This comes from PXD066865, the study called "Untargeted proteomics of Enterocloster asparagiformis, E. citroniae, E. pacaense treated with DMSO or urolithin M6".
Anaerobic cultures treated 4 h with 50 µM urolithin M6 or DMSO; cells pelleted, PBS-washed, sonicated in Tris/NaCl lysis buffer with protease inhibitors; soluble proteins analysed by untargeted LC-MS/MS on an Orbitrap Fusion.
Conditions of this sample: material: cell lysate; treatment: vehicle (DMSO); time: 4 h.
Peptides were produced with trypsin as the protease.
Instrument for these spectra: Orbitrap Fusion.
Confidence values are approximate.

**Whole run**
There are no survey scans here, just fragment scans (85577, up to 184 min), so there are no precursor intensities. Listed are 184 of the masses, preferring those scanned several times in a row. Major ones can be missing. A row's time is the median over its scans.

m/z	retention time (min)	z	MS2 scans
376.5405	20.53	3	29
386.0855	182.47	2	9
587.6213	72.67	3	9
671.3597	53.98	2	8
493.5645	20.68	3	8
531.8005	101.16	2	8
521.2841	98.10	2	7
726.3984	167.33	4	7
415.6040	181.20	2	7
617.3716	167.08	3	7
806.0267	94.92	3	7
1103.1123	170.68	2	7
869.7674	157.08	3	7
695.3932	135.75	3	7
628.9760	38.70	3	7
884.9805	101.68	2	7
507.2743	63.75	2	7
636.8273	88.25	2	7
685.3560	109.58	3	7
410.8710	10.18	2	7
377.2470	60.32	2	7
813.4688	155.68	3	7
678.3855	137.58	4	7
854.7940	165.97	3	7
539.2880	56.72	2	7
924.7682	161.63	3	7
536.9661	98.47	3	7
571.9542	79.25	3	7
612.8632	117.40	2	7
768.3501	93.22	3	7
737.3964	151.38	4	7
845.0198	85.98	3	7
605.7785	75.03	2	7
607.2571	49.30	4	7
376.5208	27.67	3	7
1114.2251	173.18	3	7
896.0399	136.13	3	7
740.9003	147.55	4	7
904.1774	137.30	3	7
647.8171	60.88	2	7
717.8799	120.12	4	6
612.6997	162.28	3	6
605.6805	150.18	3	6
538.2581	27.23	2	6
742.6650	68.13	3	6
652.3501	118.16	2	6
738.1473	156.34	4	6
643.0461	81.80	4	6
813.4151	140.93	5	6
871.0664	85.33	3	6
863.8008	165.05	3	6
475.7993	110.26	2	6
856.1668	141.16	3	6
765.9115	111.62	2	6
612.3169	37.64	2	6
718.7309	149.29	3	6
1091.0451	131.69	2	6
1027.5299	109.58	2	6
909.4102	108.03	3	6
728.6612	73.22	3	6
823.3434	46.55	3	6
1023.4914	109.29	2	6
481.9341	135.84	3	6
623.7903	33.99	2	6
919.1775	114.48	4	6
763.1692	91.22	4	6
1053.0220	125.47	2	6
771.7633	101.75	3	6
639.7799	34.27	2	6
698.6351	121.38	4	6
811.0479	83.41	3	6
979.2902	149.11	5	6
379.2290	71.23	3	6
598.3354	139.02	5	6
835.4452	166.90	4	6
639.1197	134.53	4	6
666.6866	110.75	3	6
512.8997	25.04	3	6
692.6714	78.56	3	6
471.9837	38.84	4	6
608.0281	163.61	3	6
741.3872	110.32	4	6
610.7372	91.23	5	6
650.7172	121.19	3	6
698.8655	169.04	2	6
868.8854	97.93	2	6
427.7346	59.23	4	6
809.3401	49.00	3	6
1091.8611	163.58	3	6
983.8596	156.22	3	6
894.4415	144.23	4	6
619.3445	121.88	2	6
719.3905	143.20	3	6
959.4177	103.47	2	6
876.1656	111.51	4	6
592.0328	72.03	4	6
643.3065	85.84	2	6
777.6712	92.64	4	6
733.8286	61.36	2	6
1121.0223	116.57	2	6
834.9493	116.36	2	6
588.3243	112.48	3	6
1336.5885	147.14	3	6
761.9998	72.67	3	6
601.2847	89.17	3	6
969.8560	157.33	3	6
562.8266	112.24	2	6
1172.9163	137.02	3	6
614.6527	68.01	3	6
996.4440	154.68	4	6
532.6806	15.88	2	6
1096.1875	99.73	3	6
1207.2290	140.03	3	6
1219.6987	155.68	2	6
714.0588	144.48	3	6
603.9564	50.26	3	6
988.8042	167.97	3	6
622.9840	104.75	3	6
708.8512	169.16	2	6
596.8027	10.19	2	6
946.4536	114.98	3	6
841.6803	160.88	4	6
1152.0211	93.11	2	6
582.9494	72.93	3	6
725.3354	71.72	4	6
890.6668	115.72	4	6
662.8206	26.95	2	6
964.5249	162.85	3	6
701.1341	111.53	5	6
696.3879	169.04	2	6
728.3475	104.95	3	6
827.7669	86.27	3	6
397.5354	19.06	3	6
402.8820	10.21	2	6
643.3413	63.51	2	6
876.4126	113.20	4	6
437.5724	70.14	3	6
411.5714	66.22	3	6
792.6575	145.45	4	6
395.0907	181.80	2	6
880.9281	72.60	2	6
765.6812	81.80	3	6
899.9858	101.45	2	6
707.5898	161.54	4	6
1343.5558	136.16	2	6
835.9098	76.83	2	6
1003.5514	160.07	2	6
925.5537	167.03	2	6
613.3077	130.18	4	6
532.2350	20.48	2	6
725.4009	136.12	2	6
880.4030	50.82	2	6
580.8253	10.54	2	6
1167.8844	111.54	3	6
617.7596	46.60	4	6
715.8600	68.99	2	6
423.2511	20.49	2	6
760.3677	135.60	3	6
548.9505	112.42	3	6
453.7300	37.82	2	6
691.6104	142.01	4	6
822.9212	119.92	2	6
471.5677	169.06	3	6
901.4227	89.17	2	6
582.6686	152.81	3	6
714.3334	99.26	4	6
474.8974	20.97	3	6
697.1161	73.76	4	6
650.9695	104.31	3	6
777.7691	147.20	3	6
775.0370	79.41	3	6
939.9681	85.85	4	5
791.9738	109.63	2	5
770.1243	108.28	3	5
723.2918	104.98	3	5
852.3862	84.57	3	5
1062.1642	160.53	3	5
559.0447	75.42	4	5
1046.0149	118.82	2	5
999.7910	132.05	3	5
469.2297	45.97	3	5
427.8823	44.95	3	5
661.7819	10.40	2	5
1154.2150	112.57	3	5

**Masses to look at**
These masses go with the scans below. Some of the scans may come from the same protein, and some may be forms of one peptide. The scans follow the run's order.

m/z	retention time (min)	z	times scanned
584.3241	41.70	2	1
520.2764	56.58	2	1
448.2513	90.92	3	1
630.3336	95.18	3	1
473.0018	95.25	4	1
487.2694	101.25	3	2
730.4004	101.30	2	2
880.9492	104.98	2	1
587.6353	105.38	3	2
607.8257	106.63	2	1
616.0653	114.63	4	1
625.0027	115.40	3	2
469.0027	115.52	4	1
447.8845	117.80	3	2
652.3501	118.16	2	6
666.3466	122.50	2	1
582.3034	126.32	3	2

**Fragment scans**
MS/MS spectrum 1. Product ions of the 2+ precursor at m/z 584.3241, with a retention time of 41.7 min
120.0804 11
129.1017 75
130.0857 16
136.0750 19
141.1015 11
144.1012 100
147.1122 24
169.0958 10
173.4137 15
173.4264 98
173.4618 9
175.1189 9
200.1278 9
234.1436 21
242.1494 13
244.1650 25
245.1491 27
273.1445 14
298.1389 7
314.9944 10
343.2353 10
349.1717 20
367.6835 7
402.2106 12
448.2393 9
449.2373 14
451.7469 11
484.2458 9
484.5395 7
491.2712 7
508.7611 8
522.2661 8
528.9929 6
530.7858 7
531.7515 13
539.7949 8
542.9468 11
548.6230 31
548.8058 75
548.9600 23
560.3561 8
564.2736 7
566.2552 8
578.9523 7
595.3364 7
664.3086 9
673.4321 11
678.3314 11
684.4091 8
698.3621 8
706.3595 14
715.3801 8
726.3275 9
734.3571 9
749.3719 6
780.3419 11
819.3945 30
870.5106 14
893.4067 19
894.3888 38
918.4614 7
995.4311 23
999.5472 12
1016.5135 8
Match: APEK(cm)VYFKK
Certainty: medium, 75%
Next best: none of these, very low, 25%
Protein: Aldehyde-alcohol dehydrogenase (adhE, A0ABV1D561, Enterocloster hominis), if the peptide is right
Ions assigned:
y1 147.11
y5 684.41
y6 870.51
y7 999.55
y8++ 548.81
b2 169.10
b3 298.14
b4 484.25
y1-H2O 129.10
y1-NH3 130.09
y7-H2O++ 491.27
y8-H2O++ 539.79
a2 141.10
int K(cm)VY 449.24
F immonium 120.08
Y immonium 136.08

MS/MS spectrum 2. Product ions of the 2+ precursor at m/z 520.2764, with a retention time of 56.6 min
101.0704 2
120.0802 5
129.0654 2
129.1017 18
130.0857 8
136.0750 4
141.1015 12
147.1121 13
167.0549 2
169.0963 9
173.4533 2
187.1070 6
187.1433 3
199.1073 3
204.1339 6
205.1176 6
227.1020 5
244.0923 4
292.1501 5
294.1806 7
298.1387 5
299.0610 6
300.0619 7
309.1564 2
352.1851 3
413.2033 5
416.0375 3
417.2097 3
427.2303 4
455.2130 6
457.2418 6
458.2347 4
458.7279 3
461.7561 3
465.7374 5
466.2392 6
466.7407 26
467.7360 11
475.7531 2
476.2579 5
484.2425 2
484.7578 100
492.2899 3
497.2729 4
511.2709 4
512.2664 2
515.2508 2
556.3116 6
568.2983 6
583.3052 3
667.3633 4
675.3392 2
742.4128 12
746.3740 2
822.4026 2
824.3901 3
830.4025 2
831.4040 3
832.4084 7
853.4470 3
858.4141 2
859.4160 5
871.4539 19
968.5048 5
Match: APEK(cm)VYFK
Certainty: medium, 75%
Next best: none of these, very low, 25%
Protein: Aldehyde-alcohol dehydrogenase (adhE, A0ABV1D561, Enterocloster hominis), if the peptide is right
Ions assigned:
y1 147.11
y2 294.18
y3 457.24
y4 556.31
y5 742.41
y6 871.45
y7 968.50
y7++ 484.76
b2 169.10
b3 298.14
b4 484.24
b5 583.31
b6 746.37
y1-H2O 129.10
y1-NH3 130.09
y6-H2O 853.45
y6-H2O++ 427.23
y7-H2O++ 475.75
a2 141.10
precursor-H2O++ 511.27
int PE-CO 199.11
int PE 227.10
int PEK(cm) 413.20
int PEK(cm)V 512.27
int PEK(cm)VYF 822.40
F immonium 120.08
Y immonium 136.08

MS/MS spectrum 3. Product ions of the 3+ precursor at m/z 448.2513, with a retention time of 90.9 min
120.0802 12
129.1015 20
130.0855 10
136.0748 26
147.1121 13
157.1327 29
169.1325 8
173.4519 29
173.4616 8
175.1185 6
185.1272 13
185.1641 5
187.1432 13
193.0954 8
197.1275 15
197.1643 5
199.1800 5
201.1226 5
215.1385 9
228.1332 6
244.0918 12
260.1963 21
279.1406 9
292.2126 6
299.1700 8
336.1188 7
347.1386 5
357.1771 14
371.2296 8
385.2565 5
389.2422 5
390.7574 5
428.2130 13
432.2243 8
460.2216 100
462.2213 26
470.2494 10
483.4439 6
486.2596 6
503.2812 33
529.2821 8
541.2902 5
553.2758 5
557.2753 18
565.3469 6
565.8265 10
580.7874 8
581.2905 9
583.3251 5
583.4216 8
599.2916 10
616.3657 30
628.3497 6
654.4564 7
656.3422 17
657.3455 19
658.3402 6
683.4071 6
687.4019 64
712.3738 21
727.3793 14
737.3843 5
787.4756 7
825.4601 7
Match: KGC[+58.0055]LPVALNELK
Certainty: fairly high, 90%
Protein: Aldehyde-alcohol dehydrogenase (adhE, A0ABV1D561, Enterocloster hominis)
Ions assigned:
y1 147.11
y2 260.20
y3 389.24
y4 503.28
y5 616.37
y6 687.40
b3 347.14
b4 460.22
b5 557.28
b5++ 279.14
b6 656.34
b7 727.38
y1-H2O 129.10
y1-NH3 130.09
y3-H2O 371.23
y4-NH3 486.26
a4 432.22
a5 529.28
a6 628.35
int AL-CO 157.13
int PV-CO 169.13
int AL 185.13
int PV 197.13
int LN 228.13
int NE 244.09
int ALN 299.17
int LNE 357.18
int ALNE 428.21

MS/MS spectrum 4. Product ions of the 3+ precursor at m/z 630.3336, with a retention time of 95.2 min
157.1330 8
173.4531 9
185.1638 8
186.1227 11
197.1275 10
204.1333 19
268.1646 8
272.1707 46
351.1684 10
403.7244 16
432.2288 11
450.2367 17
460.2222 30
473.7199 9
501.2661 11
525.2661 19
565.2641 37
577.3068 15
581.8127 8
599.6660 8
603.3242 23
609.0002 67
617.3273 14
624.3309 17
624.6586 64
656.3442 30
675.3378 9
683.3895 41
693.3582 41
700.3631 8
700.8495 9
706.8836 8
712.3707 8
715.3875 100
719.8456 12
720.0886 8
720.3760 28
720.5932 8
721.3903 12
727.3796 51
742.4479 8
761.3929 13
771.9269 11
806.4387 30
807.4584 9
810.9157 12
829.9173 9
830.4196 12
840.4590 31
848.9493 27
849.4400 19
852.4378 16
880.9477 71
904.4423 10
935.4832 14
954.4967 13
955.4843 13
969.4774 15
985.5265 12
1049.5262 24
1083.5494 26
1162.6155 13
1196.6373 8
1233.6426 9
Against scan 3, this peptide measures about 546.25 Da heavier. Recurring here: scan 3's b4, b6 and b7. Shifted by that mass: that scan's y1 to 693.36 (y6 here), y2 to 806.44 (y7 here), y3 to 935.48 (y8 here), y4 to 1049.53 (y9 here), y5 to 1162.62 (y10 here).
Match: KGC[+58.0055]LPVALNELKDVM[+15.9949]GK
Certainty: fairly high, 90%
Protein: Aldehyde-alcohol dehydrogenase (adhE, A0ABV1D561, Enterocloster hominis)
Ions assigned:
y2 204.13
y3 351.17
y4 450.24
y5 565.26
y6 693.36
y7 806.44
y7++ 403.72
y8 935.48
y9 1049.53
y9++ 525.27
y10 1162.62
y10++ 581.81
y11 1233.64
y11++ 617.33
y13++ 715.39
y14++ 771.93
y15++ 852.44
y16++ 880.95
b2 186.12
b4 460.22
b6 656.34
b7 727.38
b8 840.46
b9 954.50
b10 1083.55
b11 1196.64
b13++ 720.38
y4-H2O 432.23
y5-CH4SO 501.27
y7-CH4SO 742.45
y9-CH4SO 985.53
y13-CH4SO++ 683.39
y16-CH4SO++ 848.95
b14-NH3++ 761.39
precursor-CH4SO+++ 609.00
precursor-H2O+++ 624.33
precursor-NH3+++ 624.66
int PV 197.13
int PVA 268.16

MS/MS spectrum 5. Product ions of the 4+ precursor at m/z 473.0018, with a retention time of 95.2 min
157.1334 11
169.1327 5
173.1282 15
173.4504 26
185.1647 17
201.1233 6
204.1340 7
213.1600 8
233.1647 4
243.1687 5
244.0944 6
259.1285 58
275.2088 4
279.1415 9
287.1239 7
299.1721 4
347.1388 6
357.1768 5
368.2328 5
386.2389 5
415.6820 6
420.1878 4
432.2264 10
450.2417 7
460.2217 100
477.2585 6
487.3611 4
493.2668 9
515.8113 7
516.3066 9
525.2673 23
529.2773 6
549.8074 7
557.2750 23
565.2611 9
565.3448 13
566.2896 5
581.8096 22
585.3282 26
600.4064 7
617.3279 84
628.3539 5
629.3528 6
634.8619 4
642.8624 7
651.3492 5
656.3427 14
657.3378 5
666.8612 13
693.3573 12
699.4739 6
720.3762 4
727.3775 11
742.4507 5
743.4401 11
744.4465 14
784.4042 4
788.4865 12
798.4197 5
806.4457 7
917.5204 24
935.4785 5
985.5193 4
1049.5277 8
The same neutral mass as scan 4, in a different charge state and at about the same time. Shared peaks include scan 4's y5, y6, y7, y8, y9, y9++, y10++ and y11++.
Match: KGC[+58.0055]LPVALNELKDVM[+15.9949]GK
Certainty: fairly high, 90%
Protein: Aldehyde-alcohol dehydrogenase (adhE, A0ABV1D561, Enterocloster hominis)
Ions assigned:
y2 204.13
y4 450.24
y5 565.26
y6 693.36
y7 806.45
y8 935.48
y9 1049.53
y9++ 525.27
y10++ 581.81
y11++ 617.33
y12++ 666.86
y13+++ 477.26
b3 347.14
b4 460.22
b5 557.28
b5++ 279.14
b6 656.34
b7 727.38
b13++ 720.38
y4-CH4SO 386.24
y4-H2O 432.23
y9-CH4SO++ 493.27
y10-CH4SO++ 549.81
y11-CH4SO++ 585.33
y12-CH4SO++ 634.86
a5 529.28
int NE 244.09
int ALN 299.17
int LNE 357.18

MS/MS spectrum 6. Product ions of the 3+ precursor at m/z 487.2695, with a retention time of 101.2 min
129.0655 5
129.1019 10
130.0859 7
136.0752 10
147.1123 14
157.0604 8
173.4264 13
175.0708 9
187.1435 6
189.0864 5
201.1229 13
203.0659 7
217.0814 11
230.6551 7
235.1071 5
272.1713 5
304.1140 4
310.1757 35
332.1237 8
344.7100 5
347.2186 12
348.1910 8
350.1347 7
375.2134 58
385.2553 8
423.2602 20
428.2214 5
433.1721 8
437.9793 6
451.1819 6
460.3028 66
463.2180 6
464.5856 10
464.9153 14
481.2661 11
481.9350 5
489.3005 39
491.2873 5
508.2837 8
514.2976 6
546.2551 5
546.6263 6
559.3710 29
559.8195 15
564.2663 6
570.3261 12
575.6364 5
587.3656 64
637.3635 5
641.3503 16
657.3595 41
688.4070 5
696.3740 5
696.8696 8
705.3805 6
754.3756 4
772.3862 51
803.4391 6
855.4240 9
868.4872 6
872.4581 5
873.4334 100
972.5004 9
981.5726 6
Match: RAFIVTDSFLYK
Certainty: high, 99%
Protein: Aldehyde-alcohol dehydrogenase (adhE, A0ABV1D561, Enterocloster hominis)
Ions assigned:
y1 147.11
y2 310.18
y3 423.26
y4 570.33
y5 657.36
y6 772.39
y7 873.43
y8 972.50
b3 375.21
b5 587.37
b6 688.41
b6++ 344.71
b7 803.44
y1-H2O 129.10
y1-NH3 130.09
y6-H2O 754.38
y7-H2O 855.42
b8-H2O 872.46
a3 347.22
a5 559.37
precursor-H2O+++ 481.27
int DS-CO 175.07
int TD-CO 189.09
int VT 201.12
int DS 203.07
int TD 217.08
int SF 235.11
int TDS 304.11
int DSF-H2O 332.12
int SFL 348.19
int DSF 350.13
int TDSF 451.18
int DSFL 463.22
Y immonium 136.08

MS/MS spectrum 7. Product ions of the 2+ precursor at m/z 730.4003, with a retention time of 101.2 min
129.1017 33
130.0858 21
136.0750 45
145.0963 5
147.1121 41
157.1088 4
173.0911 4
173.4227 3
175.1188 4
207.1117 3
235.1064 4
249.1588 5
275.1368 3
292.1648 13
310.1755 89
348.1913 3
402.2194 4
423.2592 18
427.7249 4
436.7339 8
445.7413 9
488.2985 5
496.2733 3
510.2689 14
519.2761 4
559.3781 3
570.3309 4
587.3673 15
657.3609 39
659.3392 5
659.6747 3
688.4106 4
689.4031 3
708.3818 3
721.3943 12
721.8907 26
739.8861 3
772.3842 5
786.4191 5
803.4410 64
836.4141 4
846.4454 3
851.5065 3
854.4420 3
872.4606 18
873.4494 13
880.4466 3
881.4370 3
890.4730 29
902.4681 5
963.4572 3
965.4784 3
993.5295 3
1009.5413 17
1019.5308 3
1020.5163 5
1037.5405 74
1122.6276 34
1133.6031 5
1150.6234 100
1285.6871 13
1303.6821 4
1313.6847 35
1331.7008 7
Same neutral mass as scan 6, at another charge and at about the same time. Shared peaks include that scan's b6, b7, y1, y2, y3, y4, y5 and y6.
Match: RAFIVTDSFLYK
Certainty: high, 99%
Protein: Aldehyde-alcohol dehydrogenase (adhE, A0ABV1D561, Enterocloster hominis)
Ions assigned:
y1 147.11
y2 310.18
y3 423.26
y4 570.33
y5 657.36
y6 772.38
y11 1303.68
b4 488.30
b5 587.37
b6 688.41
b7 803.44
b7++ 402.22
b8 890.47
b8++ 445.74
b9 1037.54
b9++ 519.28
b10 1150.62
b11 1313.68
y1-H2O 129.10
y1-NH3 130.09
y2-H2O 292.16
y11-H2O 1285.69
b7-NH3 786.42
b8-H2O 872.46
b8-H2O++ 436.73
b9-H2O 1019.53
b9-NH3 1020.52
b9-H2O++ 510.27
b10-NH3 1133.60
a9 1009.54
a10 1122.63
precursor-H2O++ 721.39
precursor-NH3++ 721.89
int SF-CO 207.11
int SF 235.11
int SFL 348.19
Y immonium 136.08

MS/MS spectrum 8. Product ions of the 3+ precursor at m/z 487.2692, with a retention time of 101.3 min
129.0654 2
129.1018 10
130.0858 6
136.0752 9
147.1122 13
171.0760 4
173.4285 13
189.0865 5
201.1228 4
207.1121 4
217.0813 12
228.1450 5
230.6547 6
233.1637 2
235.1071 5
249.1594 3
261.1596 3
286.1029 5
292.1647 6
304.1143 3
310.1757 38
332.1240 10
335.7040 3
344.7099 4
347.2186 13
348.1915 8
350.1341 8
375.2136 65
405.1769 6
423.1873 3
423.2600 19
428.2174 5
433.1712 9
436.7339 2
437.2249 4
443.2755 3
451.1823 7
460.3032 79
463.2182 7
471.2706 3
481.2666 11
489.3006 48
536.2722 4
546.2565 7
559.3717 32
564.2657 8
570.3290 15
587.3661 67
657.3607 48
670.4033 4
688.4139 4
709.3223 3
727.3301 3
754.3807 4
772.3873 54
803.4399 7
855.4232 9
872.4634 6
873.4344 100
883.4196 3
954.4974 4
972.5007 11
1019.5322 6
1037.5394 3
The same neutral mass as scan 7, at another charge and at about the same time. The peaks in common include that scan's b7, b9, y1, y2, y3, y4, y5 and y6.
Match: RAFIVTDSFLYK
Certainty: high, 99%
Protein: Aldehyde-alcohol dehydrogenase (adhE, A0ABV1D561, Enterocloster hominis)
Ions assigned:
y1 147.11
y2 310.18
y3 423.26
y4 570.33
y5 657.36
y6 772.39
y7 873.43
y7++ 437.22
y8 972.50
b2 228.15
b3 375.21
b5 587.37
b6 688.41
b6++ 344.71
b7 803.44
b9 1037.54
y1-H2O 129.10
y1-NH3 130.09
y2-H2O 292.16
y6-H2O 754.38
y7-H2O 855.42
y7-H2O++ 428.22
y8-H2O 954.50
b4-NH3 471.27
b6-H2O 670.40
b6-H2O++ 335.70
b8-H2O 872.46
b8-H2O++ 436.73
b9-H2O 1019.53
a3 347.22
a5 559.37
precursor-H2O+++ 481.27
int TD-CO 189.09
int VT 201.12
int SF-CO 207.11
int TD 217.08
int FI-CO 233.16
int SF 235.11
int FI 261.16
int TDS-H2O 286.10
int TDS 304.11
int DSF-H2O 332.12
int SFL 348.19
int DSF 350.13
int TDSF 451.18
int DSFL 463.22
Y immonium 136.08

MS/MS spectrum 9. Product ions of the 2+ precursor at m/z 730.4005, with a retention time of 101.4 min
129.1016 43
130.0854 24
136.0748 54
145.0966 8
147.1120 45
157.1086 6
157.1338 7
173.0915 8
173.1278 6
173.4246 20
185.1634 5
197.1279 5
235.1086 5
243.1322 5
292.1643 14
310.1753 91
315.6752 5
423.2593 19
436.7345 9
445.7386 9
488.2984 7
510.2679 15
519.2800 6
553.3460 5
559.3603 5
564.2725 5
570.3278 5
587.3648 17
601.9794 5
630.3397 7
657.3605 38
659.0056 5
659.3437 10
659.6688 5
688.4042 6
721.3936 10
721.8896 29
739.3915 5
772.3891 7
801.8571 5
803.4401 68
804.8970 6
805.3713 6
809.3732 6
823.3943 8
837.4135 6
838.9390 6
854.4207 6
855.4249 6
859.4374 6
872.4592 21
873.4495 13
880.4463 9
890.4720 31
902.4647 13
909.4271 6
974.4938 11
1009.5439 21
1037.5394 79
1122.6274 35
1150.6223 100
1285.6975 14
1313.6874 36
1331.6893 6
Same neutral mass as scan 6, in a different charge state and at about the same time. Recurring here: that scan's b5, b7, y1, y2, y3, y4, y5 and y6.
Match: RAFIVTDSFLYK
Certainty: high, 99%
Protein: Aldehyde-alcohol dehydrogenase (adhE, A0ABV1D561, Enterocloster hominis)
Ions assigned:
y1 147.11
y2 310.18
y3 423.26
y4 570.33
y5 657.36
y6 772.39
b4 488.30
b5 587.36
b7 803.44
b8 890.47
b8++ 445.74
b9 1037.54
b10 1150.62
b11 1313.69
y1-H2O 129.10
y1-NH3 130.09
y2-H2O 292.16
y7-H2O 855.42
b8-H2O 872.46
b8-H2O++ 436.73
b9-H2O++ 510.27
a9 1009.54
a10 1122.63
a11 1285.70
precursor-H2O++ 721.39
precursor-NH3++ 721.89
int SF 235.11
Y immonium 136.07

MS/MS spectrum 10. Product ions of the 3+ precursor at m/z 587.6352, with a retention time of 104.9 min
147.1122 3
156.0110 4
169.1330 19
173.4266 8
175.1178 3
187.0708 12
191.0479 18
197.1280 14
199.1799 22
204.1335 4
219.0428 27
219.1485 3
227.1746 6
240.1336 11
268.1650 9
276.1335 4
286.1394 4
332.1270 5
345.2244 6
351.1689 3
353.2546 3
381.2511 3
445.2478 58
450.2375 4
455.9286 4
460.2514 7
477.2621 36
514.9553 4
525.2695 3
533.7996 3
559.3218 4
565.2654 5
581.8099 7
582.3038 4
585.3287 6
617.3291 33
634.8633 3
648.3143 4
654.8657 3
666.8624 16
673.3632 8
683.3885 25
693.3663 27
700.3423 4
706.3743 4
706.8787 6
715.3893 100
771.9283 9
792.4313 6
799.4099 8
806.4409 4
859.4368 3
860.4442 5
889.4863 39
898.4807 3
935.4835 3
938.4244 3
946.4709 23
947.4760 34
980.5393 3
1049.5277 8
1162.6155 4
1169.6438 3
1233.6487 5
Compared with scan 5, this peptide measures about 128.09 Da lighter. The peaks in common include that scan's y7, y8, y9, y9++, y10++, y11++, y12++ and y13+++. Shifted by that mass: that scan's b3 to 219.04 (b2 here), b4 to 332.13 (b3 here).
Match: GC[+58.0055]LPVALNELKDVM[+15.9949]GK
Certainty: fairly high, 90%
Protein: Aldehyde-alcohol dehydrogenase (adhE, A0ABV1D561, Enterocloster hominis)
Ions assigned:
y1 147.11
y2 204.13
y3 351.17
y4 450.24
y5 565.27
y6 693.37
y7 806.44
y8 935.48
y9 1049.53
y9++ 525.27
y10 1162.62
y10++ 581.81
y11 1233.65
y11++ 617.33
y12++ 666.86
y13++ 715.39
y13+++ 477.26
y14++ 771.93
y14+++ 514.96
b2 219.04
b3 332.13
y11-CH4SO 1169.64
y11-CH4SO++ 585.33
y12-CH4SO++ 634.86
y13-CH4SO++ 683.39
y13-NH3++ 706.88
b9-NH3 938.42
a2 191.05
int PV-CO 169.13
int PV 197.13
int PVA 268.17
int LPVA 381.25

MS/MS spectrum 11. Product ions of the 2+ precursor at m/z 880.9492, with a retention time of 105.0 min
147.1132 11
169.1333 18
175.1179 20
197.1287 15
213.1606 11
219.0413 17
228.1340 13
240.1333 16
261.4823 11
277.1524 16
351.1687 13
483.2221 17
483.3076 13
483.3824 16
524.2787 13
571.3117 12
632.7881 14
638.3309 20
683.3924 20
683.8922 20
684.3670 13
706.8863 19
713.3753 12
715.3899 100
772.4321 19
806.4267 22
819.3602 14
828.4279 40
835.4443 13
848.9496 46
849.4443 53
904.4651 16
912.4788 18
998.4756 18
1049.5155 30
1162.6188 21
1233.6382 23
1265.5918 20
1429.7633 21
The same neutral mass as scan 10, at another charge and at about the same time. The peaks in common include scan 10's b2, y1, y3, y9, y10, y11 and y13++.
Match: GC[+58.0055]LPVALNELKDVM[+15.9949]GK
Certainty: fairly high, 90%
Protein: Aldehyde-alcohol dehydrogenase (adhE, A0ABV1D561, Enterocloster hominis)
Ions assigned:
y1 147.11
y3 351.17
y9 1049.52
y10 1162.62
y11 1233.64
y13 1429.76
y13++ 715.39
b2 219.04
y13-CH4SO++ 683.39
y13-NH3++ 706.89
precursor-CH4SO++ 848.95
y13-CH4SO++ 13C 683.89
precursor-CH4SO++ 13C 849.44

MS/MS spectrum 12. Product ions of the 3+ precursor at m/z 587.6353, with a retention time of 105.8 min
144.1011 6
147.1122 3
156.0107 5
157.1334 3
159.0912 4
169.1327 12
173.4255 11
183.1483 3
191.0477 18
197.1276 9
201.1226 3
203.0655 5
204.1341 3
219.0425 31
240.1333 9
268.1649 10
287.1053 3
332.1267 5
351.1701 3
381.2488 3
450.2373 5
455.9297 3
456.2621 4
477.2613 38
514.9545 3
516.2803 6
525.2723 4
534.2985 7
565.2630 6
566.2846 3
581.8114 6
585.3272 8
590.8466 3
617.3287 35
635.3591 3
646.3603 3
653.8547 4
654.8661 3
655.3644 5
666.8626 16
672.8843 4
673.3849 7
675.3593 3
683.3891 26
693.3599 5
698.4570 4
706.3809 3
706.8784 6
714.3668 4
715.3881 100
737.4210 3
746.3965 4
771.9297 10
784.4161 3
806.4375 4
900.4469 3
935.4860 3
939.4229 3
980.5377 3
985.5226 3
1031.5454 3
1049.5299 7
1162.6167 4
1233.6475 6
The same neutral mass as scan 11, at another charge. Recurring here: scan 11's b2, y1, y3, y9, y10, y11 and y13++.
Match: GC[+58.0055]LPVALNELKDVM[+15.9949]GK
Certainty: fairly high, 90%
Protein: Aldehyde-alcohol dehydrogenase (adhE, A0ABV1D561, Enterocloster hominis)
Ions assigned:
y1 147.11
y2 204.13
y3 351.17
y4 450.24
y5 565.26
y6 693.36
y7 806.44
y8 935.49
y9 1049.53
y9++ 525.27
y10 1162.62
y10++ 581.81
y11 1233.65
y11++ 617.33
y12++ 666.86
y13++ 715.39
y13+++ 477.26
y14++ 771.93
y14+++ 514.95
b2 219.04
b3 332.13
y11-CH4SO++ 585.33
y13-CH4SO++ 683.39
y13-H2O++ 706.38
y13-NH3++ 706.88
a2 191.05
int PV-CO 169.13
int PV 197.13
int PVA 268.16
int LPVA 381.25

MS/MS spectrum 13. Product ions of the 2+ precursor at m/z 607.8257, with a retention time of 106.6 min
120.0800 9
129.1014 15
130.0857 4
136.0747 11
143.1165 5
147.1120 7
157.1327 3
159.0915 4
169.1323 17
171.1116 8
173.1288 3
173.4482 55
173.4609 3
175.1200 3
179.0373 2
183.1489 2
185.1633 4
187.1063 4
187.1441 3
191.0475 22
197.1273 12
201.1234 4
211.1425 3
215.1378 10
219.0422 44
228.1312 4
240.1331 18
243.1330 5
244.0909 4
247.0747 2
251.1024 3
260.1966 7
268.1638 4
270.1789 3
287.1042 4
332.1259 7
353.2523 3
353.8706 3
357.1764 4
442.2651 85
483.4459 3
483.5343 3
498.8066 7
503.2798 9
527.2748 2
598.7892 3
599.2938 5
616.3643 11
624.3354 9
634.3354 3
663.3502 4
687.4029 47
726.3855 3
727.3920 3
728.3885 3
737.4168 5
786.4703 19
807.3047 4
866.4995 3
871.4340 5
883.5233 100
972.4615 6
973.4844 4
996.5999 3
Against scan 3, this peptide measures about 128.10 Da lighter. Recurring here: scan 3's y1, y2, y4, y5 and y6. Moved by the same mass: scan 3's b3 to 219.04 (b2 here), b4 to 332.13 (b3 here).
Match: GC[+58.0055]LPVALNELK
Certainty: fairly high, 90%
Protein: Aldehyde-alcohol dehydrogenase (adhE, A0ABV1D561, Enterocloster hominis)
Ions assigned:
y1 147.11
y2 260.20
y4 503.28
y5 616.36
y6 687.40
y7 786.47
y8 883.52
y8++ 442.27
y9 996.60
y9++ 498.81
b2 219.04
b3 332.13
y1-H2O 129.10
y1-NH3 130.09
y8-NH3 866.50
a2 191.05
int VA-CO 143.12
int PV-CO 169.13
int VA 171.11
int LP-CO 183.15
int PV 197.13
int LP 211.14
int EL-CO 215.14
int EL 243.13
int NE 244.09
int PVA 268.16
int LNE 357.18
int PVALNE 624.34

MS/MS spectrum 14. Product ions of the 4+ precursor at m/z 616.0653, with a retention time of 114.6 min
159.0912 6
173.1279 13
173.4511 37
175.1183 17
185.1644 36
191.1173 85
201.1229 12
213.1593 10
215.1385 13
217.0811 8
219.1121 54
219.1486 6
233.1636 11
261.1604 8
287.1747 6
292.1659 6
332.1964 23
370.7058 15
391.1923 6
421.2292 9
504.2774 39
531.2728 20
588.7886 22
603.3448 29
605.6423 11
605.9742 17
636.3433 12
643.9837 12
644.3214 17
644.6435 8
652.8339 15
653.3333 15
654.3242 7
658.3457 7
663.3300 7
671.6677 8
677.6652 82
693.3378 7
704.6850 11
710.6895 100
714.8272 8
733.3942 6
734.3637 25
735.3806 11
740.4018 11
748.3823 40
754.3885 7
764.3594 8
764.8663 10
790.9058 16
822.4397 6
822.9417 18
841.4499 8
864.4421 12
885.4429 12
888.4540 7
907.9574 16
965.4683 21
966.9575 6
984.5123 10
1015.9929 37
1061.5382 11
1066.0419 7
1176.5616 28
Match: AFIVTDSFLYKN(deam)GYTHVITDR
Certainty: high, 99%
Protein: Aldehyde-alcohol dehydrogenase (adhE, A0ABV1D561, Enterocloster hominis)
Ions assigned:
y1 175.12
y3 391.19
y4 504.28
y5 603.34
y6 740.40
y6++ 370.71
y7 841.45
y7++ 421.23
y9 1061.54
y9++ 531.27
y10 1176.56
y10++ 588.79
y11++ 652.83
y13++ 790.91
y14++ 864.44
y15++ 907.96
y15+++ 605.64
y16++ 965.47
y16+++ 643.98
y17++ 1015.99
y17+++ 677.67
y18+++ 710.69
y19+++ 748.38
b2 219.11
b3 332.20
b7 734.36
b17+++ 653.33
y11-NH3++ 644.32
a2 191.12
int VT-CO 173.13
int IV-CO 185.16
int VT 201.12
int IV 213.16
int IT 215.14
int TD 217.08
int FI-CO 233.16
int FI 261.16
int YK 292.17
y15+++ 13C 605.97

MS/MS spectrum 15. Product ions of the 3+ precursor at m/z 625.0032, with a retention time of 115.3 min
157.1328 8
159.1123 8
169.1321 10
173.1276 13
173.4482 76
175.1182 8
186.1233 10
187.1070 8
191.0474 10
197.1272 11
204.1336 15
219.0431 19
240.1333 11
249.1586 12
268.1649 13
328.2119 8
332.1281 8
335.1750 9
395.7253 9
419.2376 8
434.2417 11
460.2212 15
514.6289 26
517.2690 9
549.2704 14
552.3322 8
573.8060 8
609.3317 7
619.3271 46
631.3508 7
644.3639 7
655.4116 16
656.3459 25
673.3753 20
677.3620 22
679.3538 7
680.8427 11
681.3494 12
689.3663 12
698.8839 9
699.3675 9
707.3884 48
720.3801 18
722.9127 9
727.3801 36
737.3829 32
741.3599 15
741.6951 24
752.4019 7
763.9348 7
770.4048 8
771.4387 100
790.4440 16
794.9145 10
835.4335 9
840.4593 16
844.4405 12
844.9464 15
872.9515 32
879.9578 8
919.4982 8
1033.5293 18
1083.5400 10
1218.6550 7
Compared with scan 5, the neutral mass is about 15.99 Da lighter. Shared peaks include that scan's b4, b6, b7, b13++ and y2. Shifted by that mass: scan 5's y4 to 434.24, y5 to 549.27, y6 to 677.36, y7 to 790.44, y8 to 919.50.
Match: KGC[+58.0055]LPVALNELKDVMGK
Certainty: fairly high, 90%
Protein: Aldehyde-alcohol dehydrogenase (adhE, A0ABV1D561, Enterocloster hominis)
Ions assigned:
y2 204.13
y3 335.18
y4 434.24
y5 549.27
y6 677.36
y7 790.44
y7++ 395.73
y8 919.50
y9 1033.53
y9++ 517.27
y10++ 573.81
y11++ 609.33
y13++ 707.39
y14++ 763.93
y15++ 844.44
y16++ 872.95
b2 186.12
b4 460.22
b6 656.35
b7 727.38
b8 840.46
b10 1083.54
b13++ 720.38
b15++ 835.43
y2-NH3 187.11
y13-NH3++ 698.88
precursor-NH3+++ 619.33
int PV-CO 169.13
int GC[+58.0055]-CO 191.05
int PV 197.13
int GC[+58.0055] 219.04
int PVA 268.16
int GC[+58.0055]L 332.13
y15++ 13C 844.95

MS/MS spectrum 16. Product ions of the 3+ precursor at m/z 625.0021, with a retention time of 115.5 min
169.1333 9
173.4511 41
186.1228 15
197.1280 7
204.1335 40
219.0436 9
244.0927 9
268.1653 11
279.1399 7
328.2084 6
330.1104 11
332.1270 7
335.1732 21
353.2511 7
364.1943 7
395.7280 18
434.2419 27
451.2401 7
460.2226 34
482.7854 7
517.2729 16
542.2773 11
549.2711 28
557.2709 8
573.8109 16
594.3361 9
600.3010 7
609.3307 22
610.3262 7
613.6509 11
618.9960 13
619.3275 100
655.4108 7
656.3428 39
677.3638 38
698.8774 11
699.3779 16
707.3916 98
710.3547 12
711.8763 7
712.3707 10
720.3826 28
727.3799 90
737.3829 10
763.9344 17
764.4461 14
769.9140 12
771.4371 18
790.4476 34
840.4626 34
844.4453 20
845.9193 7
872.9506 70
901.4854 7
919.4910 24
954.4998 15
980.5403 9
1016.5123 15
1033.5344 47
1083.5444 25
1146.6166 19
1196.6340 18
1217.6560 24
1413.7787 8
Same precursor as scan 15 and at about the same time. Shared peaks include scan 15's y9, y9++, y10++, y11++, y13++, y14++, y15++ and y16++.
Match: KGC[+58.0055]LPVALNELKDVMGK
Certainty: fairly high, 90%
Protein: Aldehyde-alcohol dehydrogenase (adhE, A0ABV1D561, Enterocloster hominis)
Ions assigned:
y2 204.13
y3 335.17
y4 434.24
y5 549.27
y6 677.36
y7 790.45
y7++ 395.73
y8 919.49
y9 1033.53
y9++ 517.27
y10 1146.62
y10++ 573.81
y11 1217.66
y11++ 609.33
y13 1413.78
y13++ 707.39
y14++ 763.93
y15++ 844.45
y16++ 872.95
b2 186.12
b4 460.22
b5 557.27
b5++ 279.14
b6 656.34
b7 727.38
b7++ 364.19
b8 840.46
b9 954.50
b10 1083.54
b10++ 542.28
b11 1196.63
b13++ 720.38
b14++ 769.91
y8-H2O 901.49
y8-H2O++ 451.24
y9-NH3 1016.51
y13-NH3++ 698.88
b3-NH3 330.11
b7-NH3 710.35
precursor-H2O+++ 619.00
precursor-NH3+++ 619.33
int PV-CO 169.13
int PV 197.13
int GC[+58.0055] 219.04
int NE 244.09
int PVA 268.17
int GC[+58.0055]L 332.13
y13-NH3++ 13C 699.38

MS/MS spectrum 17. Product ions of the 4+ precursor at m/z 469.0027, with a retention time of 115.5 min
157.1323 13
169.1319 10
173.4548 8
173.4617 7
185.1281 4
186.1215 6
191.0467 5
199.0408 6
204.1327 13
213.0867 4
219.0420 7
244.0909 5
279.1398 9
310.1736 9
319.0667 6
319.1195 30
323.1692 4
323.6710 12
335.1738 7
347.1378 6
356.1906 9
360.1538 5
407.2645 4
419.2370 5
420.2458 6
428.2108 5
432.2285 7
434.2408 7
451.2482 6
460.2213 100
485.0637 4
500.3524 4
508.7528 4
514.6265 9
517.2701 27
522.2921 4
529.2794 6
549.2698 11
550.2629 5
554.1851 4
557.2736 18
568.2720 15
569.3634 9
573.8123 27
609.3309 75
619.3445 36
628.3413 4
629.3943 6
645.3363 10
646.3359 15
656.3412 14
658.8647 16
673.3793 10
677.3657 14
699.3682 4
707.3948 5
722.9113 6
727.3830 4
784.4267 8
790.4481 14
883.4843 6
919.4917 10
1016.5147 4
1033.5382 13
The same neutral mass as scan 16, in a different charge state and at about the same time. Shared peaks include that scan's y6, y7, y8, y9, y9++, y10++, y11++ and y13++.
Match: KGC[+58.0055]LPVALNELKDVMGK
Certainty: fairly high, 90%
Protein: Aldehyde-alcohol dehydrogenase (adhE, A0ABV1D561, Enterocloster hominis)
Ions assigned:
y2 204.13
y3 335.17
y4 434.24
y5 549.27
y6 677.37
y7 790.45
y8 919.49
y9 1033.54
y9++ 517.27
y10++ 573.81
y11++ 609.33
y12++ 658.86
y13++ 707.39
b2 186.12
b3 347.14
b4 460.22
b5 557.27
b5++ 279.14
b6 656.34
b7 727.38
y8-H2O++ 451.25
y9-NH3 1016.51
y9-NH3++ 508.75
a4 432.23
a5 529.28
int AL-CO 157.13
int AL 185.13
int GC[+58.0055]-CO 191.05
int GC[+58.0055] 219.04
int NE 244.09
int ALNE 428.21

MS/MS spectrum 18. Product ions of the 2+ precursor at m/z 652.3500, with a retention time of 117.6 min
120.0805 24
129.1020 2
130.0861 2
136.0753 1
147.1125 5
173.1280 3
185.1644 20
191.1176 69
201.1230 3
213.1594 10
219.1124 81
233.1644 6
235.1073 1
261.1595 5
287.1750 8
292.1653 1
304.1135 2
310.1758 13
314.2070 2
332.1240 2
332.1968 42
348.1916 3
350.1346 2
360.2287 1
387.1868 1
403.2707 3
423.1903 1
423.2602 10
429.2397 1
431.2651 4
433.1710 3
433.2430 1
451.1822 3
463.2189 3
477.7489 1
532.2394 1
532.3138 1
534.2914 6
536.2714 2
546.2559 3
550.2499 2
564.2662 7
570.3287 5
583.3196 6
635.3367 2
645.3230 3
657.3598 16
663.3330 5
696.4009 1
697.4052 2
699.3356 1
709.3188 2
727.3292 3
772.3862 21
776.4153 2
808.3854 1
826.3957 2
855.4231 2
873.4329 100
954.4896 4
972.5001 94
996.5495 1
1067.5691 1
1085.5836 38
Against scan 8, the neutral mass is about 156.10 Da lighter. The peaks in common include that scan's y1, y2, y3, y4, y5, y6, y7 and y8. Moved by the same mass: that scan's b3 to 219.11 (b2 here), b5 to 431.27 (b4 here), b6 to 532.31 (b5 here).
Match: AFIVTDSFLYK
Certainty: high, 99%
Protein: Aldehyde-alcohol dehydrogenase (adhE, A0ABV1D561, Enterocloster hominis)
Ions assigned:
y1 147.11
y2 310.18
y3 423.26
y4 570.33
y5 657.36
y6 772.39
y7 873.43
y8 972.50
y9 1085.58
b2 219.11
b3 332.20
b4 431.27
b5 532.31
y1-H2O 129.10
y1-NH3 130.09
y2-H2O 292.17
y7-H2O 855.42
y8-H2O 954.49
y8-H2O++ 477.75
y9-H2O 1067.57
y9-H2O++ 534.29
a2 191.12
a4 403.27
int VT-CO 173.13
int IV-CO 185.16
int VT 201.12
int IV 213.16
int FI-CO 233.16
int SF 235.11
int FI 261.16
int TDS 304.11
int IVT 314.21
int DSF-H2O 332.12
int SFL 348.19
int DSF 350.13
int FIV 360.23
int TDSF 451.18
int DSFL 463.22
F immonium 120.08
Y immonium 136.08

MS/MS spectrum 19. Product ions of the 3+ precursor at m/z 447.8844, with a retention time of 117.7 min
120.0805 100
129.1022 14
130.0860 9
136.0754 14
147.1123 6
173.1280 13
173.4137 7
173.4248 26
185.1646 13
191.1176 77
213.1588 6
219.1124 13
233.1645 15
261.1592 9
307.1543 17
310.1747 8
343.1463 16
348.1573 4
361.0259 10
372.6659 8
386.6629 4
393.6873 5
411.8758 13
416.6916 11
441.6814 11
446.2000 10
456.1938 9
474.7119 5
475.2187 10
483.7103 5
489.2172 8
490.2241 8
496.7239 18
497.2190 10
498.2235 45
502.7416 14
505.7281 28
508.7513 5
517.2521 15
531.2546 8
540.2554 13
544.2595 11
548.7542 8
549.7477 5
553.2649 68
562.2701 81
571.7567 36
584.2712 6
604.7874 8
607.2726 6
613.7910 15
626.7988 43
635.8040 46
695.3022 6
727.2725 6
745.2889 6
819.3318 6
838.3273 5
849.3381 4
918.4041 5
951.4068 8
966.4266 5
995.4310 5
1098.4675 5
Match: unassigned

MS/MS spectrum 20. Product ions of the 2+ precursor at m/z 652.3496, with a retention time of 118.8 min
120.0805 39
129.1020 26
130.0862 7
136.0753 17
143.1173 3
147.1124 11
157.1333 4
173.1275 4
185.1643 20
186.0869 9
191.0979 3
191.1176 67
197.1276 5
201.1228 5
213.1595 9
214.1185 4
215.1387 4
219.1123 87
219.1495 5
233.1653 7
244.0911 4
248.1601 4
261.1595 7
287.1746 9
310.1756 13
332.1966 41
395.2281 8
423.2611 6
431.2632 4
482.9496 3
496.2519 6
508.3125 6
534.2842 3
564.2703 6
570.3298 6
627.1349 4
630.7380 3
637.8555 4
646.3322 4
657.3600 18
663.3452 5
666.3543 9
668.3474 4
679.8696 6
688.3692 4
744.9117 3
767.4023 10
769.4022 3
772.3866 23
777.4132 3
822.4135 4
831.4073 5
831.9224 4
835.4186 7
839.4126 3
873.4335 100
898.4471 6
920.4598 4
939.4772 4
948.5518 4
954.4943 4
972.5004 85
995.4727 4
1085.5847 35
Same precursor as scan 18. The peaks in common include scan 18's y2, y3, y4, y5, y6, y7, y8 and y9.
Match: AFIVTDSFLYK
Certainty: high, 99%
Protein: Aldehyde-alcohol dehydrogenase (adhE, A0ABV1D561, Enterocloster hominis)
Ions assigned:
y1 147.11
y2 310.18
y3 423.26
y4 570.33
y5 657.36
y6 772.39
y7 873.43
y8 972.50
y9 1085.58
b2 219.11
b3 332.20
b4 431.26
y1-H2O 129.10
y1-NH3 130.09
y8-H2O 954.49
a2 191.12
int VT-CO 173.13
int IV-CO 185.16
int VT 201.12
int IV 213.16
int FI-CO 233.17
int FI 261.16
F immonium 120.08
Y immonium 136.08

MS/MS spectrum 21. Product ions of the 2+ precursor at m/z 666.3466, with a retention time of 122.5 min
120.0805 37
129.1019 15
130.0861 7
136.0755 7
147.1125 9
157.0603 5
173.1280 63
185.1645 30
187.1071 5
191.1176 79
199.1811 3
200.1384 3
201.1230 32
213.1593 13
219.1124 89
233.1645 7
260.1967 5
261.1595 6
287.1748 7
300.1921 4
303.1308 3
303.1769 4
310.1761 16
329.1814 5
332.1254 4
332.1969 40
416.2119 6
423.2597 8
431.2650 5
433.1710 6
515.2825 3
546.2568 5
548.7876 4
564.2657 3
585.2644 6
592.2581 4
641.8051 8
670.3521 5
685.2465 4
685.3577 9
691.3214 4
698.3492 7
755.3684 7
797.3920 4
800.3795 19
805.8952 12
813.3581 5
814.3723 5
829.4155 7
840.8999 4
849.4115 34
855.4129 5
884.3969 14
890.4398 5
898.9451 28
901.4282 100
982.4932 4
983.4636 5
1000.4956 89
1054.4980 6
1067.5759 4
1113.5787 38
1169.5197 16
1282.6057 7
Relative to scan 18, the neutral mass is about 27.99 Da heavier. Recurring here: scan 18's b2, b3, b4, y1, y2 and y3. Shifted by that mass: scan 18's y5 to 685.36, y6 to 800.38, y7 to 901.43, y8 to 1000.50, y9 to 1113.58.
Match: AFIVTDS(fo)FLYK
Certainty: fairly high, 85%
Next best: none of these, very low, 15%
Protein: Aldehyde-alcohol dehydrogenase (adhE, A0ABV1D561, Enterocloster hominis)
Ions assigned:
y1 147.11
y2 310.18
y3 423.26
y5 685.36
y6 800.38
y7 901.43
y8 1000.50
y9 1113.58
b2 219.11
b3 332.20
b4 431.27
y1-H2O 129.10
y1-NH3 130.09
y7-NH3 884.40
y8-H2O 982.49
y8-NH3 983.46
a2 191.12
int VT-CO 173.13
int IV-CO 185.16
int VT 201.12
int IV 213.16
int FI-CO 233.16
int FI 261.16
F immonium 120.08
Y immonium 136.08

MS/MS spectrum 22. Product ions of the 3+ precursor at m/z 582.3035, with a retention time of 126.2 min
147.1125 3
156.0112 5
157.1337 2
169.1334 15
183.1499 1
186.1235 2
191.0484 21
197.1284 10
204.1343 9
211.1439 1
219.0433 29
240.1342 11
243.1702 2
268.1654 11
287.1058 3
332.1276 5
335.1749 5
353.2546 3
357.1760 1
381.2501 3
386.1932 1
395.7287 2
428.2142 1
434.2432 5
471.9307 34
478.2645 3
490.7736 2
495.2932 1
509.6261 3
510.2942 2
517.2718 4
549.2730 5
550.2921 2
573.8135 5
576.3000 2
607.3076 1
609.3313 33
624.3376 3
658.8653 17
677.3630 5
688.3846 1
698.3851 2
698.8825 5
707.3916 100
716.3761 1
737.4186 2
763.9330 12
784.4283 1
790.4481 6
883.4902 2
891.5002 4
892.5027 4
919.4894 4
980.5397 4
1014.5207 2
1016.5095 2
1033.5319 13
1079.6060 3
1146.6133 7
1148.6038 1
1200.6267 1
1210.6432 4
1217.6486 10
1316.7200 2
Against scan 10, the neutral mass is about 16.00 Da lighter. Recurring here: scan 10's b2, b3, y1 and y2. Moved by the same mass: scan 10's y3 to 335.17, y4 to 434.24, y5 to 549.27, y6 to 677.36, y7 to 790.45.
Match: GC[+58.0055]LPVALNELKDVMGK
Certainty: fairly high, 90%
Protein: Aldehyde-alcohol dehydrogenase (adhE, A0ABV1D561, Enterocloster hominis)
Ions assigned:
y1 147.11
y2 204.13
y3 335.17
y4 434.24
y5 549.27
y6 677.36
y7 790.45
y7++ 395.73
y8 919.49
y9 1033.53
y9++ 517.27
y10 1146.61
y10++ 573.81
y11 1217.65
y11++ 609.33
y12 1316.72
y12++ 658.87
y13++ 707.39
y13+++ 471.93
y14++ 763.93
y14+++ 509.63
b2 219.04
b3 332.13
y2-H2O 186.12
y9-NH3 1016.51
y11-NH3 1200.63
y13-H2O++ 698.39
y13-NH3++ 698.88
a2 191.05
precursor-H2O+++ 576.30
int PV-CO 169.13
int LP-CO 183.15
int PV 197.13
int LP 211.14
int PVA 268.17
int LNE 357.18
int LPVA 381.25
int ALNE 428.21
int PVALN 495.29
int PVALNE 624.34

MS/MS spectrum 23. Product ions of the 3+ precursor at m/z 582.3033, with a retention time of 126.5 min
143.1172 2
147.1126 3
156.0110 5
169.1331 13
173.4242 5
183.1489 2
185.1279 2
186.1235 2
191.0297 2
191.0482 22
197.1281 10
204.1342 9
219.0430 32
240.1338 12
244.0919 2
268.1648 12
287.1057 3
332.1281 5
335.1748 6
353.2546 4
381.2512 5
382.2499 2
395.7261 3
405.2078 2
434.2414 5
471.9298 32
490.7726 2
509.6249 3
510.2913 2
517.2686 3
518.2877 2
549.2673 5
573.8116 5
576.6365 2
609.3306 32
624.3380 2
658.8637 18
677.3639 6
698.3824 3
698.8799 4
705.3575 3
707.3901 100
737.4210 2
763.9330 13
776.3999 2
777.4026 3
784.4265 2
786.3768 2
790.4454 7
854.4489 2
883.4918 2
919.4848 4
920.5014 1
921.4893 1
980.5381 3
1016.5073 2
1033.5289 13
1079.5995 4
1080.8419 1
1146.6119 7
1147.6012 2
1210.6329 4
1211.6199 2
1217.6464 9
The same precursor as scan 22 and at about the same time. The peaks in common include scan 22's y10++, y11, y11++, y12++, y13++, y13+++, y14++ and y14+++.
Match: GC[+58.0055]LPVALNELKDVMGK
Certainty: fairly high, 90%
Protein: Aldehyde-alcohol dehydrogenase (adhE, A0ABV1D561, Enterocloster hominis)
Ions assigned:
y1 147.11
y2 204.13
y3 335.17
y4 434.24
y5 549.27
y6 677.36
y7 790.45
y7++ 395.73
y8 919.48
y9 1033.53
y9++ 517.27
y10 1146.61
y10++ 573.81
y11 1217.65
y11++ 609.33
y12++ 658.86
y13++ 707.39
y13+++ 471.93
y14++ 763.93
y14+++ 509.62
b2 219.04
b3 332.13
y2-H2O 186.12
y9-NH3 1016.51
y13-H2O++ 698.38
y13-NH3++ 698.88
a2 191.05
int PV-CO 169.13
int AL 185.13
int PV 197.13
int NE 244.09
int PVA 268.16
int LPVA 381.25
int PVALNE 624.34

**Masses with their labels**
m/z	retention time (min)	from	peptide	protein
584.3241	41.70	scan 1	APEK(cm)VYFKK (uncertain)	adhE, if the peptide is right
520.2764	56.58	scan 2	APEK(cm)VYFK (uncertain)	adhE, if the peptide is right
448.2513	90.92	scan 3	KGC[+58.0055]LPVALNELK	adhE
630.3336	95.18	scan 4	KGC[+58.0055]LPVALNELKDVM[+15.9949]GK	adhE
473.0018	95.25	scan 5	KGC[+58.0055]LPVALNELKDVM[+15.9949]GK	adhE
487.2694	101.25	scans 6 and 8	RAFIVTDSFLYK	adhE
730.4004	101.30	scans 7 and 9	RAFIVTDSFLYK	adhE
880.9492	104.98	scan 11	GC[+58.0055]LPVALNELKDVM[+15.9949]GK	adhE
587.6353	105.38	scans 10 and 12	GC[+58.0055]LPVALNELKDVM[+15.9949]GK	adhE
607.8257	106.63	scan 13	GC[+58.0055]LPVALNELK	adhE
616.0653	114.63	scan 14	AFIVTDSFLYKN(deam)GYTHVITDR	adhE
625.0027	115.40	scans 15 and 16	KGC[+58.0055]LPVALNELKDVMGK	adhE
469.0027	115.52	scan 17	KGC[+58.0055]LPVALNELKDVMGK	adhE
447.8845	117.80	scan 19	unassigned	-
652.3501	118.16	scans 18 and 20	AFIVTDSFLYK	adhE
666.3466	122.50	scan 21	AFIVTDS(fo)FLYK	adhE
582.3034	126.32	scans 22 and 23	GC[+58.0055]LPVALNELKDVMGK	adhE

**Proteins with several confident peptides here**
- Scans 3, 4, 5, 6, 7, 8, 9, 10, 11, 12, 13, 14, 15, 16, 17, 18, 20, 21, 22 and 23: 7 peptides of Aldehyde-alcohol dehydrogenase (adhE, A0ABV1D561, Enterocloster hominis). These scans cover residues 471-487 and 489-510 of its 870 residues. Scans 1 and 2 may belong here too.